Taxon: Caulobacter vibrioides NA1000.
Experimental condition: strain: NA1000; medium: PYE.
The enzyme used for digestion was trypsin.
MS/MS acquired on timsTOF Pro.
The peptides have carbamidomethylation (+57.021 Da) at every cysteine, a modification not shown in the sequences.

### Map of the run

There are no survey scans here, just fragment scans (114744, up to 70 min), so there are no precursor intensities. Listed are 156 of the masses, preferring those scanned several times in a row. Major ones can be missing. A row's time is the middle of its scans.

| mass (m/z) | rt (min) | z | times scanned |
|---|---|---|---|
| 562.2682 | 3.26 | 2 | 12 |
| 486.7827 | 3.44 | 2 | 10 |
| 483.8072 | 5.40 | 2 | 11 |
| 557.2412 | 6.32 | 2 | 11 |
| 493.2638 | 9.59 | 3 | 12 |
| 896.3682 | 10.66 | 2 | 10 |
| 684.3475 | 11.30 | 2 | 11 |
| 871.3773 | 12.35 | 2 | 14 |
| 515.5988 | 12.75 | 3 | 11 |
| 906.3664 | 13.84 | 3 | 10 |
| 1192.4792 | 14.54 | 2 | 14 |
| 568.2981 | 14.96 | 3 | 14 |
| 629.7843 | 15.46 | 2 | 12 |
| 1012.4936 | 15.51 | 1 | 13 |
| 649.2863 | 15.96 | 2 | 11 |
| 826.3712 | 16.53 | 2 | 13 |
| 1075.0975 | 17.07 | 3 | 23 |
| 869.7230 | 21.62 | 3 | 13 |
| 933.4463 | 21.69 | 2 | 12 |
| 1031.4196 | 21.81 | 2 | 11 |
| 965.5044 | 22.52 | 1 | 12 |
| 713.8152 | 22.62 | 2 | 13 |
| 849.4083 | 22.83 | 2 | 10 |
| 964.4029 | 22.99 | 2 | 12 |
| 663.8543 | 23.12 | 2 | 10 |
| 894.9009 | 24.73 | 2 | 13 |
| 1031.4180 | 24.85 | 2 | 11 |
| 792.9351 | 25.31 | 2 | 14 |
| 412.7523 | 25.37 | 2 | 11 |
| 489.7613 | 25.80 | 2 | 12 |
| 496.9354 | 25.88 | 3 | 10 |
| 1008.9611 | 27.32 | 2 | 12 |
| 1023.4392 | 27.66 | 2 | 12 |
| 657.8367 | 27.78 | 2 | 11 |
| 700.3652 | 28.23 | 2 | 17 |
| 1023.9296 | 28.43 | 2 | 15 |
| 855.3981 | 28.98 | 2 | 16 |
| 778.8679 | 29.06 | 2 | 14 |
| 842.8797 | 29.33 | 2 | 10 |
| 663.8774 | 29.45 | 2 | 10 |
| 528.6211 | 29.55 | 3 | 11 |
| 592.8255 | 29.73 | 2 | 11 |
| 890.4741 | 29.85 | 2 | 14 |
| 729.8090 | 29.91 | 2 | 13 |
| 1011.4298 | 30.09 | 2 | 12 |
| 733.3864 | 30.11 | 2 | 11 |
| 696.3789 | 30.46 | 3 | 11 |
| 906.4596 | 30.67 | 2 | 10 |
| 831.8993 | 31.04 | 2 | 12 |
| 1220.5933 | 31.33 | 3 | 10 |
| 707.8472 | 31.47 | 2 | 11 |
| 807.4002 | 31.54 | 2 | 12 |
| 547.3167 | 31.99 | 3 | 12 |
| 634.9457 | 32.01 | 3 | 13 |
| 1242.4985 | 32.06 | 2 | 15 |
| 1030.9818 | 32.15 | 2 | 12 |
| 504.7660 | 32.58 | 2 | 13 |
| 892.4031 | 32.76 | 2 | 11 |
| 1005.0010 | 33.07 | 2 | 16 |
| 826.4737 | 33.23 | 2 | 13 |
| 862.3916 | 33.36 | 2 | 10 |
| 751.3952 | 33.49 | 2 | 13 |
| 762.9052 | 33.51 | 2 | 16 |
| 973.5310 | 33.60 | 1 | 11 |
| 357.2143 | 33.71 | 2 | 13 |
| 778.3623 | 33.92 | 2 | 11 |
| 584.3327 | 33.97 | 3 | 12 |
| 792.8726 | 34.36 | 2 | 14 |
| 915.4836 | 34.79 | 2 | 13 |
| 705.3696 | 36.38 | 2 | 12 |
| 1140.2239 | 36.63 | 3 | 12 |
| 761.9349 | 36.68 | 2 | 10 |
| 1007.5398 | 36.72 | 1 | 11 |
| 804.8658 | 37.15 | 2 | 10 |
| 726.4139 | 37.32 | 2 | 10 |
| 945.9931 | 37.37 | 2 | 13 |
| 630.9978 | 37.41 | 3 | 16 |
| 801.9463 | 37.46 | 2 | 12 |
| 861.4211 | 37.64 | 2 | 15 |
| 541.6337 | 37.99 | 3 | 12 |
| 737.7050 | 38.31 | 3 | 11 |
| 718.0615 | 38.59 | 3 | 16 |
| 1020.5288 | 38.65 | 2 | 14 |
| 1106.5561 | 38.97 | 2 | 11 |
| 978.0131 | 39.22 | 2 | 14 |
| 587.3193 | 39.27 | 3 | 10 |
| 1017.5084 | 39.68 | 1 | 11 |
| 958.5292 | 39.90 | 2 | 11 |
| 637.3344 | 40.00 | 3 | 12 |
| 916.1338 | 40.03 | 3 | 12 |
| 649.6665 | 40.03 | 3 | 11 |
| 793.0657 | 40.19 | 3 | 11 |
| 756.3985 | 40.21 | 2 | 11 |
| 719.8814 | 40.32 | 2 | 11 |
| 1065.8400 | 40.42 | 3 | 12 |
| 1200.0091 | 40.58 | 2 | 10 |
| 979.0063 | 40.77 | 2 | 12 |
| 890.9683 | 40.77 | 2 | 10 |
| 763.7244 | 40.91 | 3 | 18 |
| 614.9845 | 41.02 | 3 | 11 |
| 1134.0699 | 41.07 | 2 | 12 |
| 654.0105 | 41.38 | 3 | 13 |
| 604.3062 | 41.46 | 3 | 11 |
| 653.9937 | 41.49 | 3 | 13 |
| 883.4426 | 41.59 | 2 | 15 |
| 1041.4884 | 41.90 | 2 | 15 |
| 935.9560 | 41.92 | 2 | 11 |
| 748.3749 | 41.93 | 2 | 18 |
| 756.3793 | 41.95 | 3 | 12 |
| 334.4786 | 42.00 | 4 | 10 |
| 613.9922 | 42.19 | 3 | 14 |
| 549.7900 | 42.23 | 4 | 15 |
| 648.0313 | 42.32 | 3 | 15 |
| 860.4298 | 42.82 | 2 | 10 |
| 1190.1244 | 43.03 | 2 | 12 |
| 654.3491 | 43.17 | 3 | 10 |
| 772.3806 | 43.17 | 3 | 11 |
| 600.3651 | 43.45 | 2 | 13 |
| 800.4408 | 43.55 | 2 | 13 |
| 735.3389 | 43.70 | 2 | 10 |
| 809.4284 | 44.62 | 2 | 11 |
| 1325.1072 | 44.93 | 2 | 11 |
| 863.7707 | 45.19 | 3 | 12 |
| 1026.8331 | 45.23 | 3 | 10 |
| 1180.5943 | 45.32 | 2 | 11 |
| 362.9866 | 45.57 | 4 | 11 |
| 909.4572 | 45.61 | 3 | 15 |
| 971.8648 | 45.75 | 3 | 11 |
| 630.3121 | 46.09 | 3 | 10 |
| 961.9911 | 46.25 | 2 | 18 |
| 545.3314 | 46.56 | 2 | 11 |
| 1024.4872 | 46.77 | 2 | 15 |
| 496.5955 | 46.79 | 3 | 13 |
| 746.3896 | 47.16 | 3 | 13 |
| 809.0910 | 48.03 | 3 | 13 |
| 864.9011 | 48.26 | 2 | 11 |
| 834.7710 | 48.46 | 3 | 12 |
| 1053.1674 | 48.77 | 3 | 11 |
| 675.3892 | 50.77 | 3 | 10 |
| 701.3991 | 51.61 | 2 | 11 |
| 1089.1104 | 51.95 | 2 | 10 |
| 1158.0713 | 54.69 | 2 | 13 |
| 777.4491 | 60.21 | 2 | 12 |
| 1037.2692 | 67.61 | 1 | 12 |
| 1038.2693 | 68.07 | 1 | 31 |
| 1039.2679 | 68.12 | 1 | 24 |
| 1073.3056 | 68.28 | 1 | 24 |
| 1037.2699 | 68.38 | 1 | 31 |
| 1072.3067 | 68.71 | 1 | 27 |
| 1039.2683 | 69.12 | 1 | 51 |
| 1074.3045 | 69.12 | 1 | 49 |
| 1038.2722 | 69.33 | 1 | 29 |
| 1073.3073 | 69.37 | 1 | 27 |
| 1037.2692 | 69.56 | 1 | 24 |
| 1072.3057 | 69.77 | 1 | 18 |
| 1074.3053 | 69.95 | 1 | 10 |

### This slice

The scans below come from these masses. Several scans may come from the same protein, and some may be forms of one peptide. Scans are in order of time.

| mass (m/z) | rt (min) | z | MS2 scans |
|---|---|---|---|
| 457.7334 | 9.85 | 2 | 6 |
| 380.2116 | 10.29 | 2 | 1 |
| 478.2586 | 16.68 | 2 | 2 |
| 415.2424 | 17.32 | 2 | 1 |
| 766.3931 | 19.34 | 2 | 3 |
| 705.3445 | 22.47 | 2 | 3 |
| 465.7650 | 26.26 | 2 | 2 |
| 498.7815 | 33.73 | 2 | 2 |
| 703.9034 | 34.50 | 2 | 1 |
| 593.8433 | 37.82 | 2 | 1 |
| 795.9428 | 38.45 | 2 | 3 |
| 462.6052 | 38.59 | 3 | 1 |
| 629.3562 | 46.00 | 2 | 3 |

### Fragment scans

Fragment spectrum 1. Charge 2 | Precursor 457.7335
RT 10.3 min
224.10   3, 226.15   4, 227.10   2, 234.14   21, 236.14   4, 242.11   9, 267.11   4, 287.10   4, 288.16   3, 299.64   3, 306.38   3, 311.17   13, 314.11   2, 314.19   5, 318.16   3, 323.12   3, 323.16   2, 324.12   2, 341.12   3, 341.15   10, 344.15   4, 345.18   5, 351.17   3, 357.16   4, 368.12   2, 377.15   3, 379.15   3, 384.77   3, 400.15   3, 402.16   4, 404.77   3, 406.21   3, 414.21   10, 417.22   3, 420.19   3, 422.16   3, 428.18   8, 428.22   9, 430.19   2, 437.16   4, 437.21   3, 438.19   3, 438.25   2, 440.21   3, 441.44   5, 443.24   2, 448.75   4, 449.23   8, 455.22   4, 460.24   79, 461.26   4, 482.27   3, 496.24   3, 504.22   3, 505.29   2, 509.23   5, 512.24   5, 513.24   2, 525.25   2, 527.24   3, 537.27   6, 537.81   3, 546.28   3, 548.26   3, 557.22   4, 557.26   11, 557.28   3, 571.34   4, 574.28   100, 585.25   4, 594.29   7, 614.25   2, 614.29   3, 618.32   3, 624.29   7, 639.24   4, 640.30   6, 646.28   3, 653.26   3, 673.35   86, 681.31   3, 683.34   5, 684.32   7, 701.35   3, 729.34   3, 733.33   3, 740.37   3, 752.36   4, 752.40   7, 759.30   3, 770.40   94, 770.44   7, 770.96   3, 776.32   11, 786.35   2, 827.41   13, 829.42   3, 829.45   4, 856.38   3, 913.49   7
Assignment: SGPVNPESK - firm, 99%
Protein: Ribosomal-protein-alanine acetyltransferase (CCNA_00727, A0A0H3C652)
Annotated peaks: 224.10 is b3-H2O, 227.10 is PE internal, 234.14 is y2, 242.11 is b3, 311.17 is PVN internal, 341.15 is NPE internal, 345.18 is y3-H2O, 414.21 is y8^2+, 437.21 is b5-H2O, 438.19 is b5-NH3, 455.22 is b5, 460.24 is y4, 537.27 is PVNPE internal, 557.26 is y5-NH3, 574.28 is y5, 624.29 is PVNPES internal, 673.35 is y6, 681.31 is b7, 752.40 is y7-H2O, 770.40 is y7, 827.41 is y8

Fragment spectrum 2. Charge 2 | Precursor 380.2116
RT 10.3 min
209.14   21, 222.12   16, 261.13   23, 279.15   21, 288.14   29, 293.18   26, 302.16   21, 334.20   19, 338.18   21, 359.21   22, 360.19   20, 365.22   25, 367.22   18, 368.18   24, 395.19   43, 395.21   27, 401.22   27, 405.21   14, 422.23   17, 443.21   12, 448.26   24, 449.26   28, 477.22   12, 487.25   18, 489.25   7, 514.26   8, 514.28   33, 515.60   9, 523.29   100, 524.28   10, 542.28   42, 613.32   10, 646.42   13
Assignment: HVTGFAK - good, 90%
Protein: Ferritin-like superfamily protein (CCNA_03593, A0A0H3CDI1)
Annotated peaks: 209.14 is a2, 338.18 is b3, 365.22 is y3, 395.21 is b4, 405.21 is y4-NH3, 514.28 is a5, 523.29 is y5, 542.28 is b5, 613.32 is b6

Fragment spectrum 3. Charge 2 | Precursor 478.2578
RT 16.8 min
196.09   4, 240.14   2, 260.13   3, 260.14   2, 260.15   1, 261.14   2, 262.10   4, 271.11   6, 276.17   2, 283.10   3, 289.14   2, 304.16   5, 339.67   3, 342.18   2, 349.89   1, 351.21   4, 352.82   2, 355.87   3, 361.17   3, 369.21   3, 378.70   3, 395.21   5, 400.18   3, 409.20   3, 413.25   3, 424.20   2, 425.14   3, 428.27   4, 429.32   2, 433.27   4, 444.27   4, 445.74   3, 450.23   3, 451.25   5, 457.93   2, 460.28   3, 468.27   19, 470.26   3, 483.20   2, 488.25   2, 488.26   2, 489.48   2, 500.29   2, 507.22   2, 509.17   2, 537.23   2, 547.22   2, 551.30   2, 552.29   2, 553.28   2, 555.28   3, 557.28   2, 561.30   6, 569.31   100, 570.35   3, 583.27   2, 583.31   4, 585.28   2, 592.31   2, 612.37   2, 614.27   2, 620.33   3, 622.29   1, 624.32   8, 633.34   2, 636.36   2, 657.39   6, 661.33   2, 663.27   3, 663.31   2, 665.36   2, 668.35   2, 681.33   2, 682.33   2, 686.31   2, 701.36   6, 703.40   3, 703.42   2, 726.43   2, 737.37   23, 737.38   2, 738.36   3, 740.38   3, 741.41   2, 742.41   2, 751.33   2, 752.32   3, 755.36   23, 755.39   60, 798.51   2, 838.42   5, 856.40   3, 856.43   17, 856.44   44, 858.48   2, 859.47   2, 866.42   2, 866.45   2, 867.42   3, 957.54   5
Assignment: VTWTGHVR - firm, 99%
Protein: Ribosomal-protein-alanine acetyltransferase (CCNA_00727, A0A0H3C652)
Annotated peaks: 395.21 is TGHV internal, 451.25 is y4-NH3, 468.27 is y4, 488.25 is b4, 551.30 is y5-H2O, 552.29 is y5-NH3, 569.31 is y5, 682.33 is b6, 737.38 is y6-H2O, 738.36 is y6-NH3, 755.39 is y6, 838.42 is y7-H2O, 856.44 is y7

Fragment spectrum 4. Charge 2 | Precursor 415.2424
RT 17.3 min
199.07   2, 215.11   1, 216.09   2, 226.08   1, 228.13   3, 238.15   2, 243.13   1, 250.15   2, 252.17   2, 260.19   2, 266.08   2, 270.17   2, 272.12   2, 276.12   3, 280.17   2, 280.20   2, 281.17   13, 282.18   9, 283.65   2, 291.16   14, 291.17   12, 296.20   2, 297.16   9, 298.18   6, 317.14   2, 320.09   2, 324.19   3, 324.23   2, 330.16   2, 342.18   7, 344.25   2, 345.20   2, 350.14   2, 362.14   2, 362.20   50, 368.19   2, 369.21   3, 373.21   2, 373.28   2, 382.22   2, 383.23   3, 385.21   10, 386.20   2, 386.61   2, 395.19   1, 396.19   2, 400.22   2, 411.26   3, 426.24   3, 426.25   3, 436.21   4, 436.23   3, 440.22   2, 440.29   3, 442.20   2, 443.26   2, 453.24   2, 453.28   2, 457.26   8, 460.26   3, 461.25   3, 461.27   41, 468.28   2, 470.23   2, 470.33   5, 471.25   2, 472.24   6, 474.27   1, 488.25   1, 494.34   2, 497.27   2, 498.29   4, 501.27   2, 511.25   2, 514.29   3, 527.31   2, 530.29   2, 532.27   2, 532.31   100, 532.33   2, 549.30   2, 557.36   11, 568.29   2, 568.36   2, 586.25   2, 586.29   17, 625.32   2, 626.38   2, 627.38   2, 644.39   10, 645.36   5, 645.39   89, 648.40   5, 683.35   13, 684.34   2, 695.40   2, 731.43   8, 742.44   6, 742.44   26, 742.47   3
Assignment: SPLAVAGSK - firm, 99%
Protein: Delta 3,5-delta2,4-dienoyl-CoA isomerase (CCNA_00358, A0A0H3C541)
Annotated peaks: 228.13 is VAG internal, 280.17 is b3-H2O, 282.18 is PLA internal, 291.16 is y3, 298.18 is b3, 362.20 is y4, 369.21 is b4, 440.29 is a5, 443.26 is y5-H2O, 461.27 is y5, 468.28 is b5, 532.31 is y6, 627.38 is y7-H2O, 645.39 is y7, 742.44 is y8

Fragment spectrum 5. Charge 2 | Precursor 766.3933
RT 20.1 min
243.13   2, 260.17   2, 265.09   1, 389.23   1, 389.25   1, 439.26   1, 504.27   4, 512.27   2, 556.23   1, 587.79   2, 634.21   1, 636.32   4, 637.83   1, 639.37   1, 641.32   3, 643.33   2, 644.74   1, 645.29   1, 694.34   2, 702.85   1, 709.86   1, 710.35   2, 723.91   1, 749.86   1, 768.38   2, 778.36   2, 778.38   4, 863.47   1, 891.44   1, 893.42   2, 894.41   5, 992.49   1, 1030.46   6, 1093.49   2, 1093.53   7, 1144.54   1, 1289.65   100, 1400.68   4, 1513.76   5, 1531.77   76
Assignment: LEPVTVDHHDELK - firm, 99%
Protein: Ribosomal-protein-alanine acetyltransferase (CCNA_00727, A0A0H3C652)
Annotated peaks: 243.13 is b2, 389.25 is y3, 439.26 is b4, 504.27 is y4, 512.27 is PVTVD internal, 587.79 is y10-H2O^2+, 636.32 is y11-H2O^2+, 639.37 is b6, 641.32 is y5, 778.38 is y6, 863.47 is a8, 891.44 is b8, 893.42 is y7, 992.49 is y8, 1093.53 is y9, 1289.65 is y11, 1400.68 is y12-H2O, 1531.77 is parent

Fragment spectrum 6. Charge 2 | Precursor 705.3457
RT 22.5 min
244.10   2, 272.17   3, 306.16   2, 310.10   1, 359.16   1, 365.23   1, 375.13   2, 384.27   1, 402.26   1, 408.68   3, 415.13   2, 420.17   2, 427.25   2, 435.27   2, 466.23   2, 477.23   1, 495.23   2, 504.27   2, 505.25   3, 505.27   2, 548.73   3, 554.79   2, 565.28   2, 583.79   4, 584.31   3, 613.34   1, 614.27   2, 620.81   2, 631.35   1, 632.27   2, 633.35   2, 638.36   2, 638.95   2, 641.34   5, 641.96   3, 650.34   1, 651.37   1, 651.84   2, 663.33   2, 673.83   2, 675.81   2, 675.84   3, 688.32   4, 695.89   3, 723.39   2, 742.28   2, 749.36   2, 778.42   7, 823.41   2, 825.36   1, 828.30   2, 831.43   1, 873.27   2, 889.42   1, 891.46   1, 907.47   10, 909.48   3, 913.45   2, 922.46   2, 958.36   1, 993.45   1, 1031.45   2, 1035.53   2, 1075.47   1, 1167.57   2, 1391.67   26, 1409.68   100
Assignment: ENMKEQTNIFR - good, 90%
Protein: Ferritin-like superfamily protein (CCNA_03593, A0A0H3CDI1)
Annotated peaks: 375.13 is b3, 435.27 is y3, 583.79 is y9^2+, 614.27 is b5-H2O, 632.27 is b5, 633.35 is y5-NH3, 778.42 is y6, 907.47 is y7, 1409.68 is parent

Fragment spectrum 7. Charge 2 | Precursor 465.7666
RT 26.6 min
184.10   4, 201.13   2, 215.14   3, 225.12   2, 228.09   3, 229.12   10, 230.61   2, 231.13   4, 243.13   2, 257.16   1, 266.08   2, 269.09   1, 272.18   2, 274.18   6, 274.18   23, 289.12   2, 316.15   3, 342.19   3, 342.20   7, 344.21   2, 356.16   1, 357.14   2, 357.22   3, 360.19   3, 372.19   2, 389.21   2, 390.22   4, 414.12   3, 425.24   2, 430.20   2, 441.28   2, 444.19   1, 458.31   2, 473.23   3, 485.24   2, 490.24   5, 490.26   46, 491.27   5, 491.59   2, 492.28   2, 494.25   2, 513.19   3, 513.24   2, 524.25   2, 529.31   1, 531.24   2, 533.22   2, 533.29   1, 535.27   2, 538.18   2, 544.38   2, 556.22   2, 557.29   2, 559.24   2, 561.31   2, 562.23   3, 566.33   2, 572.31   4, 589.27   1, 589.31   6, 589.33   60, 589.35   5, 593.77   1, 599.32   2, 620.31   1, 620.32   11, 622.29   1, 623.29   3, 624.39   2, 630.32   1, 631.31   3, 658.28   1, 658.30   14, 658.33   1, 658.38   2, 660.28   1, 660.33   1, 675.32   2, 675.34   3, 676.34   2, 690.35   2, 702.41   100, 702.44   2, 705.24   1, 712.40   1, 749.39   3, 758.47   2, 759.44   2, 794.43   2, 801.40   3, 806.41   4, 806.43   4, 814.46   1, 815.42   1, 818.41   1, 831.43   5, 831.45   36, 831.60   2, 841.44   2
Assignment: VELVTDVR - firm, 99%
Protein: Ribosomal-protein-alanine acetyltransferase (CCNA_00727, A0A0H3C652)
Annotated peaks: 215.14 is EL-CO internal, 225.12 is EL-H2O internal, 229.12 is b2, 243.13 is EL internal, 257.16 is y2-NH3, 274.18 is y2, 316.15 is VTD internal, 342.20 is b3, 372.19 is y3-NH3, 389.21 is y3, 441.28 is b4, 473.23 is y4-NH3, 490.26 is y4, 572.31 is y5-NH3, 589.33 is y5, 702.41 is y6, 831.45 is y7

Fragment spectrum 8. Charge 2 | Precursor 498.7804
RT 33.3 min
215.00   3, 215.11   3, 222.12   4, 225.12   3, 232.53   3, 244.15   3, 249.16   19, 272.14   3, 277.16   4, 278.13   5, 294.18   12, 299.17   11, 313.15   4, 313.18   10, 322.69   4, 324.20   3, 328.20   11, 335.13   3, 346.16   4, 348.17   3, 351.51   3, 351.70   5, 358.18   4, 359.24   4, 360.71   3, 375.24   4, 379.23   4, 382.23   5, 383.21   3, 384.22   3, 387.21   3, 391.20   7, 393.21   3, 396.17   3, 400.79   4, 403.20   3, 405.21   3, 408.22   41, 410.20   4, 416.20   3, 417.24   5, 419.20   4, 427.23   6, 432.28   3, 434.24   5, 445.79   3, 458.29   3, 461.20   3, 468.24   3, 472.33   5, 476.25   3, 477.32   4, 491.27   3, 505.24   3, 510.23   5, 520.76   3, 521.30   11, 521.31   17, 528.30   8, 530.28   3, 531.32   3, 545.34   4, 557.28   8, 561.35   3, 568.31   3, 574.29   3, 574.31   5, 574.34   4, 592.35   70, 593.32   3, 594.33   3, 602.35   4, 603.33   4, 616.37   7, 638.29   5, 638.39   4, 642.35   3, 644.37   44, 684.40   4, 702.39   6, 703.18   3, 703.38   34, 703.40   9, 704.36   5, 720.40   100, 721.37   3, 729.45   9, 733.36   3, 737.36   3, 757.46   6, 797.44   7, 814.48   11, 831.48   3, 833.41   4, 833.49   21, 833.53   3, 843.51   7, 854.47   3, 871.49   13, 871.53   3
Assignment: YLQAINFK - firm, 99%
Protein: Ferritin-like superfamily protein (CCNA_03593, A0A0H3CDI1)
Annotated peaks: 249.16 is a2, 294.18 is y2, 299.17 is AIN internal, 360.71 is y6^2+, 391.20 is y3-NH3, 405.21 is b3, 408.22 is y3, 417.24 is y7^2+, 427.23 is QAIN internal, 476.25 is b4, 521.31 is y4, 592.35 is y5, 703.38 is b6, 720.40 is y6, 833.41 is b7-NH3, 833.49 is y7

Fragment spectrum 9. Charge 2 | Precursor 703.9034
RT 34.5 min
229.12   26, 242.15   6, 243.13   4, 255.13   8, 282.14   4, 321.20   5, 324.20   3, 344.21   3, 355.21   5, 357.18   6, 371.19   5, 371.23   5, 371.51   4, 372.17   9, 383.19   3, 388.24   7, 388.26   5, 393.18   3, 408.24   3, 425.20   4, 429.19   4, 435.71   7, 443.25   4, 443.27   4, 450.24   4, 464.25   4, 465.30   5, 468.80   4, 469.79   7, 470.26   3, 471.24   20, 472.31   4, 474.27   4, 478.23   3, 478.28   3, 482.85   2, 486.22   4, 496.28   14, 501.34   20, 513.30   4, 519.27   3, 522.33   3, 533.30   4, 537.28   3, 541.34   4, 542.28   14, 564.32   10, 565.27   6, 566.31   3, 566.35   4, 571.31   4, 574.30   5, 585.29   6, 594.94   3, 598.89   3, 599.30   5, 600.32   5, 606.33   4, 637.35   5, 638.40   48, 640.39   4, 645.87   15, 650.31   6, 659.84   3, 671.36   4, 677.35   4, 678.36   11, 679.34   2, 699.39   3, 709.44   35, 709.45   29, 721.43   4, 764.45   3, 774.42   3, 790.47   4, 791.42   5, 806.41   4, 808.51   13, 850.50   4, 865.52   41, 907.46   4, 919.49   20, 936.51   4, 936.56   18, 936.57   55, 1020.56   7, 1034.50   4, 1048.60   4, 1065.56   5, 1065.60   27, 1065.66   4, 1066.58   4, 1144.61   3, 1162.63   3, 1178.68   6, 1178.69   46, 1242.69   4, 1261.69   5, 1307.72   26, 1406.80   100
Assignment: VEIEAGVAHIQLK - firm, 99%
Protein: Delta 3,5-delta2,4-dienoyl-CoA isomerase (CCNA_00358, A0A0H3C541)
Annotated peaks: 229.12 is b2, 242.15 is IQ internal, 243.13 is EI internal, 324.20 is b3-H2O, 371.19 is IEAG internal, 371.23 is y3-NH3, 388.26 is y3, 443.25 is a4, 471.24 is b4, 501.34 is y4, 533.30 is y10^2+, 542.28 is b5, 574.30 is b11^2+, 599.30 is b6, 638.40 is y5, 645.87 is y12-NH3^2+, 709.44 is y6, 808.51 is y7, 865.52 is y8, 936.57 is y9, 1065.60 is y10, 1178.69 is y11, 1242.69 is b12-H2O, 1307.72 is y12, 1406.80 is parent

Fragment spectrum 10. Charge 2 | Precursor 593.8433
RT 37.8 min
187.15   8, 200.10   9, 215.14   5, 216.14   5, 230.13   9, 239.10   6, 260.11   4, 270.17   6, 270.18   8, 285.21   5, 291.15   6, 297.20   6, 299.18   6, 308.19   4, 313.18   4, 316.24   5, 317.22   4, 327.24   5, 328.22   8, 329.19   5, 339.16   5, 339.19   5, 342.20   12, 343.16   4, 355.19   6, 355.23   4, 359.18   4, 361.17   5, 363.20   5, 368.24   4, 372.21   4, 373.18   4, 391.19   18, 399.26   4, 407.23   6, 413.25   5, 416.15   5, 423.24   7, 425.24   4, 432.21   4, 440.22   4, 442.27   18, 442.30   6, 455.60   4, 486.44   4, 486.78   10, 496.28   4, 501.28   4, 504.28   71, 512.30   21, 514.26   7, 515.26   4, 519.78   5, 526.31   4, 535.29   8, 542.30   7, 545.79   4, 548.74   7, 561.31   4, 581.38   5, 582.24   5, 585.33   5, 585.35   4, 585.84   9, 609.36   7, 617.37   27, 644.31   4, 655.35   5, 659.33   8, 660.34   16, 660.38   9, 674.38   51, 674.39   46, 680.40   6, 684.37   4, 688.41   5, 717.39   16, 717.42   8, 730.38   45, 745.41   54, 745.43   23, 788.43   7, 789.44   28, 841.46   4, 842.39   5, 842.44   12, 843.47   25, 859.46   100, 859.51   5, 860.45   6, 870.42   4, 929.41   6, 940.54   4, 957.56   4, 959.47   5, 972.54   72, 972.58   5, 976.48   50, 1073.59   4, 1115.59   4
Assignment: TLLNAGIITDR - firm, 99%
Protein: Ferritin-like superfamily protein (CCNA_03593, A0A0H3CDI1)
Annotated peaks: 187.15 is a2, 215.14 is b2, 328.22 is b3, 329.19 is y6-NH3^2+, 355.23 is AGII internal, 373.18 is y3-H2O, 391.19 is y3, 425.24 is b4-NH3, 442.27 is b4, 486.78 is y9^2+, 496.28 is b5-NH3, 504.28 is y4, 585.33 is parent-NH3^2+, 617.37 is y5, 674.38 is y6, 745.41 is y7, 841.46 is y8-H2O, 842.44 is y8-NH3, 859.46 is y8, 972.54 is y9

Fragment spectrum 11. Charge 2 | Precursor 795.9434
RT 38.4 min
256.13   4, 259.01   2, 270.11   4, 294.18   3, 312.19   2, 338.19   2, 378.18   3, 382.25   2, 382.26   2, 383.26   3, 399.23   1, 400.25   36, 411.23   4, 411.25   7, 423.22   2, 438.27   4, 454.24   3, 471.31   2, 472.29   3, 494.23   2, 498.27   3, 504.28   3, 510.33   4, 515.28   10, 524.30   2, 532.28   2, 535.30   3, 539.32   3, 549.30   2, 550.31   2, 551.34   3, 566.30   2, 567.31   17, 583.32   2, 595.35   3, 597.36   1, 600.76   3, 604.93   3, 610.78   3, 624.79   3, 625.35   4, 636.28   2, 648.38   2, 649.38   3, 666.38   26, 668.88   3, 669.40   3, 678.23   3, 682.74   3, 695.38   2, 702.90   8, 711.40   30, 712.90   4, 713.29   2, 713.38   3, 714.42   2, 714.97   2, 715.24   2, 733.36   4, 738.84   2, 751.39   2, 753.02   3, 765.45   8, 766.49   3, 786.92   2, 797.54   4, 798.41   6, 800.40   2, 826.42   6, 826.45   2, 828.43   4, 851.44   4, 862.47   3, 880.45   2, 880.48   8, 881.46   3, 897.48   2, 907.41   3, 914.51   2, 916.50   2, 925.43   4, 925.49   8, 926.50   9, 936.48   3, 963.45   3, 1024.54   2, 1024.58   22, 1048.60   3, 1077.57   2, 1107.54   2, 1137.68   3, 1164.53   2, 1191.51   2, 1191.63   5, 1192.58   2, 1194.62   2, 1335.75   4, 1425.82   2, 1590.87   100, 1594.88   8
Assignment: no reliable match

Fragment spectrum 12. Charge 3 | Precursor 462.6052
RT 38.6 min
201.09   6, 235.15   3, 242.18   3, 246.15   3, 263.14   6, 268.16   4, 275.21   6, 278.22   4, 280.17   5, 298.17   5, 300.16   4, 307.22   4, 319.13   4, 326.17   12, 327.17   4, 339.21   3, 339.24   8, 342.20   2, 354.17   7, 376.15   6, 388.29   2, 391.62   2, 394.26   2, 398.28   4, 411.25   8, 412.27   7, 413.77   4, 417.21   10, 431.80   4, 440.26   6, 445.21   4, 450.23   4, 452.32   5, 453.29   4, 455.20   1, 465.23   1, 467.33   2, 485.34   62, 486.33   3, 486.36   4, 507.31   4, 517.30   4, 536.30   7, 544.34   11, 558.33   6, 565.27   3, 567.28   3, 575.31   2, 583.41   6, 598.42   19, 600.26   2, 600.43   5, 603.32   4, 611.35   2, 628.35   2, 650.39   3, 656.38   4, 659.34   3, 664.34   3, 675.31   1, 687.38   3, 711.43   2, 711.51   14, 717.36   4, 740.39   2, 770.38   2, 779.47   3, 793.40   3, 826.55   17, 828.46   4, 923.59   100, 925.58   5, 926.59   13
Assignment: EAVYPDLLPLKK - firm, 99%
Protein: Delta 3,5-delta2,4-dienoyl-CoA isomerase (CCNA_00358, A0A0H3C541)
Annotated peaks: 201.09 is b2, 242.18 is LK internal, 263.14 is VY internal, 275.21 is y2, 300.16 is b3, 326.17 is PDL internal, 339.24 is PLK internal, 376.15 is YPD internal, 388.29 is y3, 413.77 is y7^2+, 445.21 is b4-H2O, 452.32 is LPLK internal, 453.29 is y8-H2O^2+, 467.33 is y4-H2O, 485.34 is y4, 598.42 is y5, 611.35 is b11-H2O^2+, 711.51 is y6, 770.38 is b7-H2O, 826.55 is y7, 923.59 is y8

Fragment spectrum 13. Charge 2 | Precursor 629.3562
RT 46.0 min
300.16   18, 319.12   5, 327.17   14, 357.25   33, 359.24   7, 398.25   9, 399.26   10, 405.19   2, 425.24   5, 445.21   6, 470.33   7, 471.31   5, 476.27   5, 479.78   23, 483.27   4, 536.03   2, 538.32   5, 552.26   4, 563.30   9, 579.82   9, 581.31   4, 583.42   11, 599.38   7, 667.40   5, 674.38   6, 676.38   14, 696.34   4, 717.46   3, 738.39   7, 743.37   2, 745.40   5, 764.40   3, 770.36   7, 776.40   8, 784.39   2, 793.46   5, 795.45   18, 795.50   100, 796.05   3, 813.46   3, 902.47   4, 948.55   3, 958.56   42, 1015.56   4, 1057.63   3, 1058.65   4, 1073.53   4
Compared with scan 12, the neutral mass is about 128.10 Da lighter. Recurring here: that scan's b3. Moved by the same mass: that scan's y4 to 357.25 (y3 here), y5 to 470.33 (y4 here), y6 to 583.42 (y5 here), y8 to 795.50 (y7 here).
Assignment: EAVYPDLLPLK - firm, 99%
Protein: Delta 3,5-delta2,4-dienoyl-CoA isomerase (CCNA_00358, A0A0H3C541)
Annotated peaks: 300.16 is b3, 357.25 is y3, 398.25 is y7^2+, 445.21 is b4-H2O, 470.33 is y4, 479.78 is y8^2+, 583.42 is y5, 795.50 is y7, 958.56 is y8, 1057.63 is y9

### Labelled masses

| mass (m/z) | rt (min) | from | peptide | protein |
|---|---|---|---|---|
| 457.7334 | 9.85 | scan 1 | SGPVNPESK | Ribosomal-protein-alanine acetyltransferase (A0A0H3C652) |
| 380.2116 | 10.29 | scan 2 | HVTGFAK | Ferritin-like superfamily protein (A0A0H3CDI1) |
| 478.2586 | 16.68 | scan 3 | VTWTGHVR | Ribosomal-protein-alanine acetyltransferase (A0A0H3C652) |
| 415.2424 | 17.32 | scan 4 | SPLAVAGSK | Delta 3,5-delta2,4-dienoyl-CoA isomerase (A0A0H3C541) |
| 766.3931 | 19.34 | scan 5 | LEPVTVDHHDELK | Ribosomal-protein-alanine acetyltransferase (A0A0H3C652) |
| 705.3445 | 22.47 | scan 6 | ENMKEQTNIFR | Ferritin-like superfamily protein (A0A0H3CDI1) |
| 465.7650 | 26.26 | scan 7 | VELVTDVR | Ribosomal-protein-alanine acetyltransferase (A0A0H3C652) |
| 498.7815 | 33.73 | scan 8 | YLQAINFK | Ferritin-like superfamily protein (A0A0H3CDI1) |
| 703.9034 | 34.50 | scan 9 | VEIEAGVAHIQLK | Delta 3,5-delta2,4-dienoyl-CoA isomerase (A0A0H3C541) |
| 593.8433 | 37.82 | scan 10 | TLLNAGIITDR | Ferritin-like superfamily protein (A0A0H3CDI1) |
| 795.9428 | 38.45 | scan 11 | unassigned | - |
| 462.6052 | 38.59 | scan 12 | EAVYPDLLPLKK | Delta 3,5-delta2,4-dienoyl-CoA isomerase (A0A0H3C541) |
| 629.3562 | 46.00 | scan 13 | EAVYPDLLPLK | Delta 3,5-delta2,4-dienoyl-CoA isomerase (A0A0H3C541) |

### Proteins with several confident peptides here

- Scans 1, 3, 5 and 7: 4 peptides of Ribosomal-protein-alanine acetyltransferase (CCNA_00727, A0A0H3C652). These scans cover residues 16-28, 108-116, 132-139 and 163-170 of its 198 residues.
- Scans 2, 6, 8 and 10: 4 peptides of Ferritin-like superfamily protein (CCNA_03593, A0A0H3CDI1). These scans cover residues 145-151, 298-308, 313-323 and 356-363 of its 375 residues.
- Scans 4, 9, 12 and 13: 4 peptides of Delta 3,5-delta2,4-dienoyl-CoA isomerase (CCNA_00358, A0A0H3C541). These scans cover residues 14-26, 222-230 and 273-284 of its 286 residues.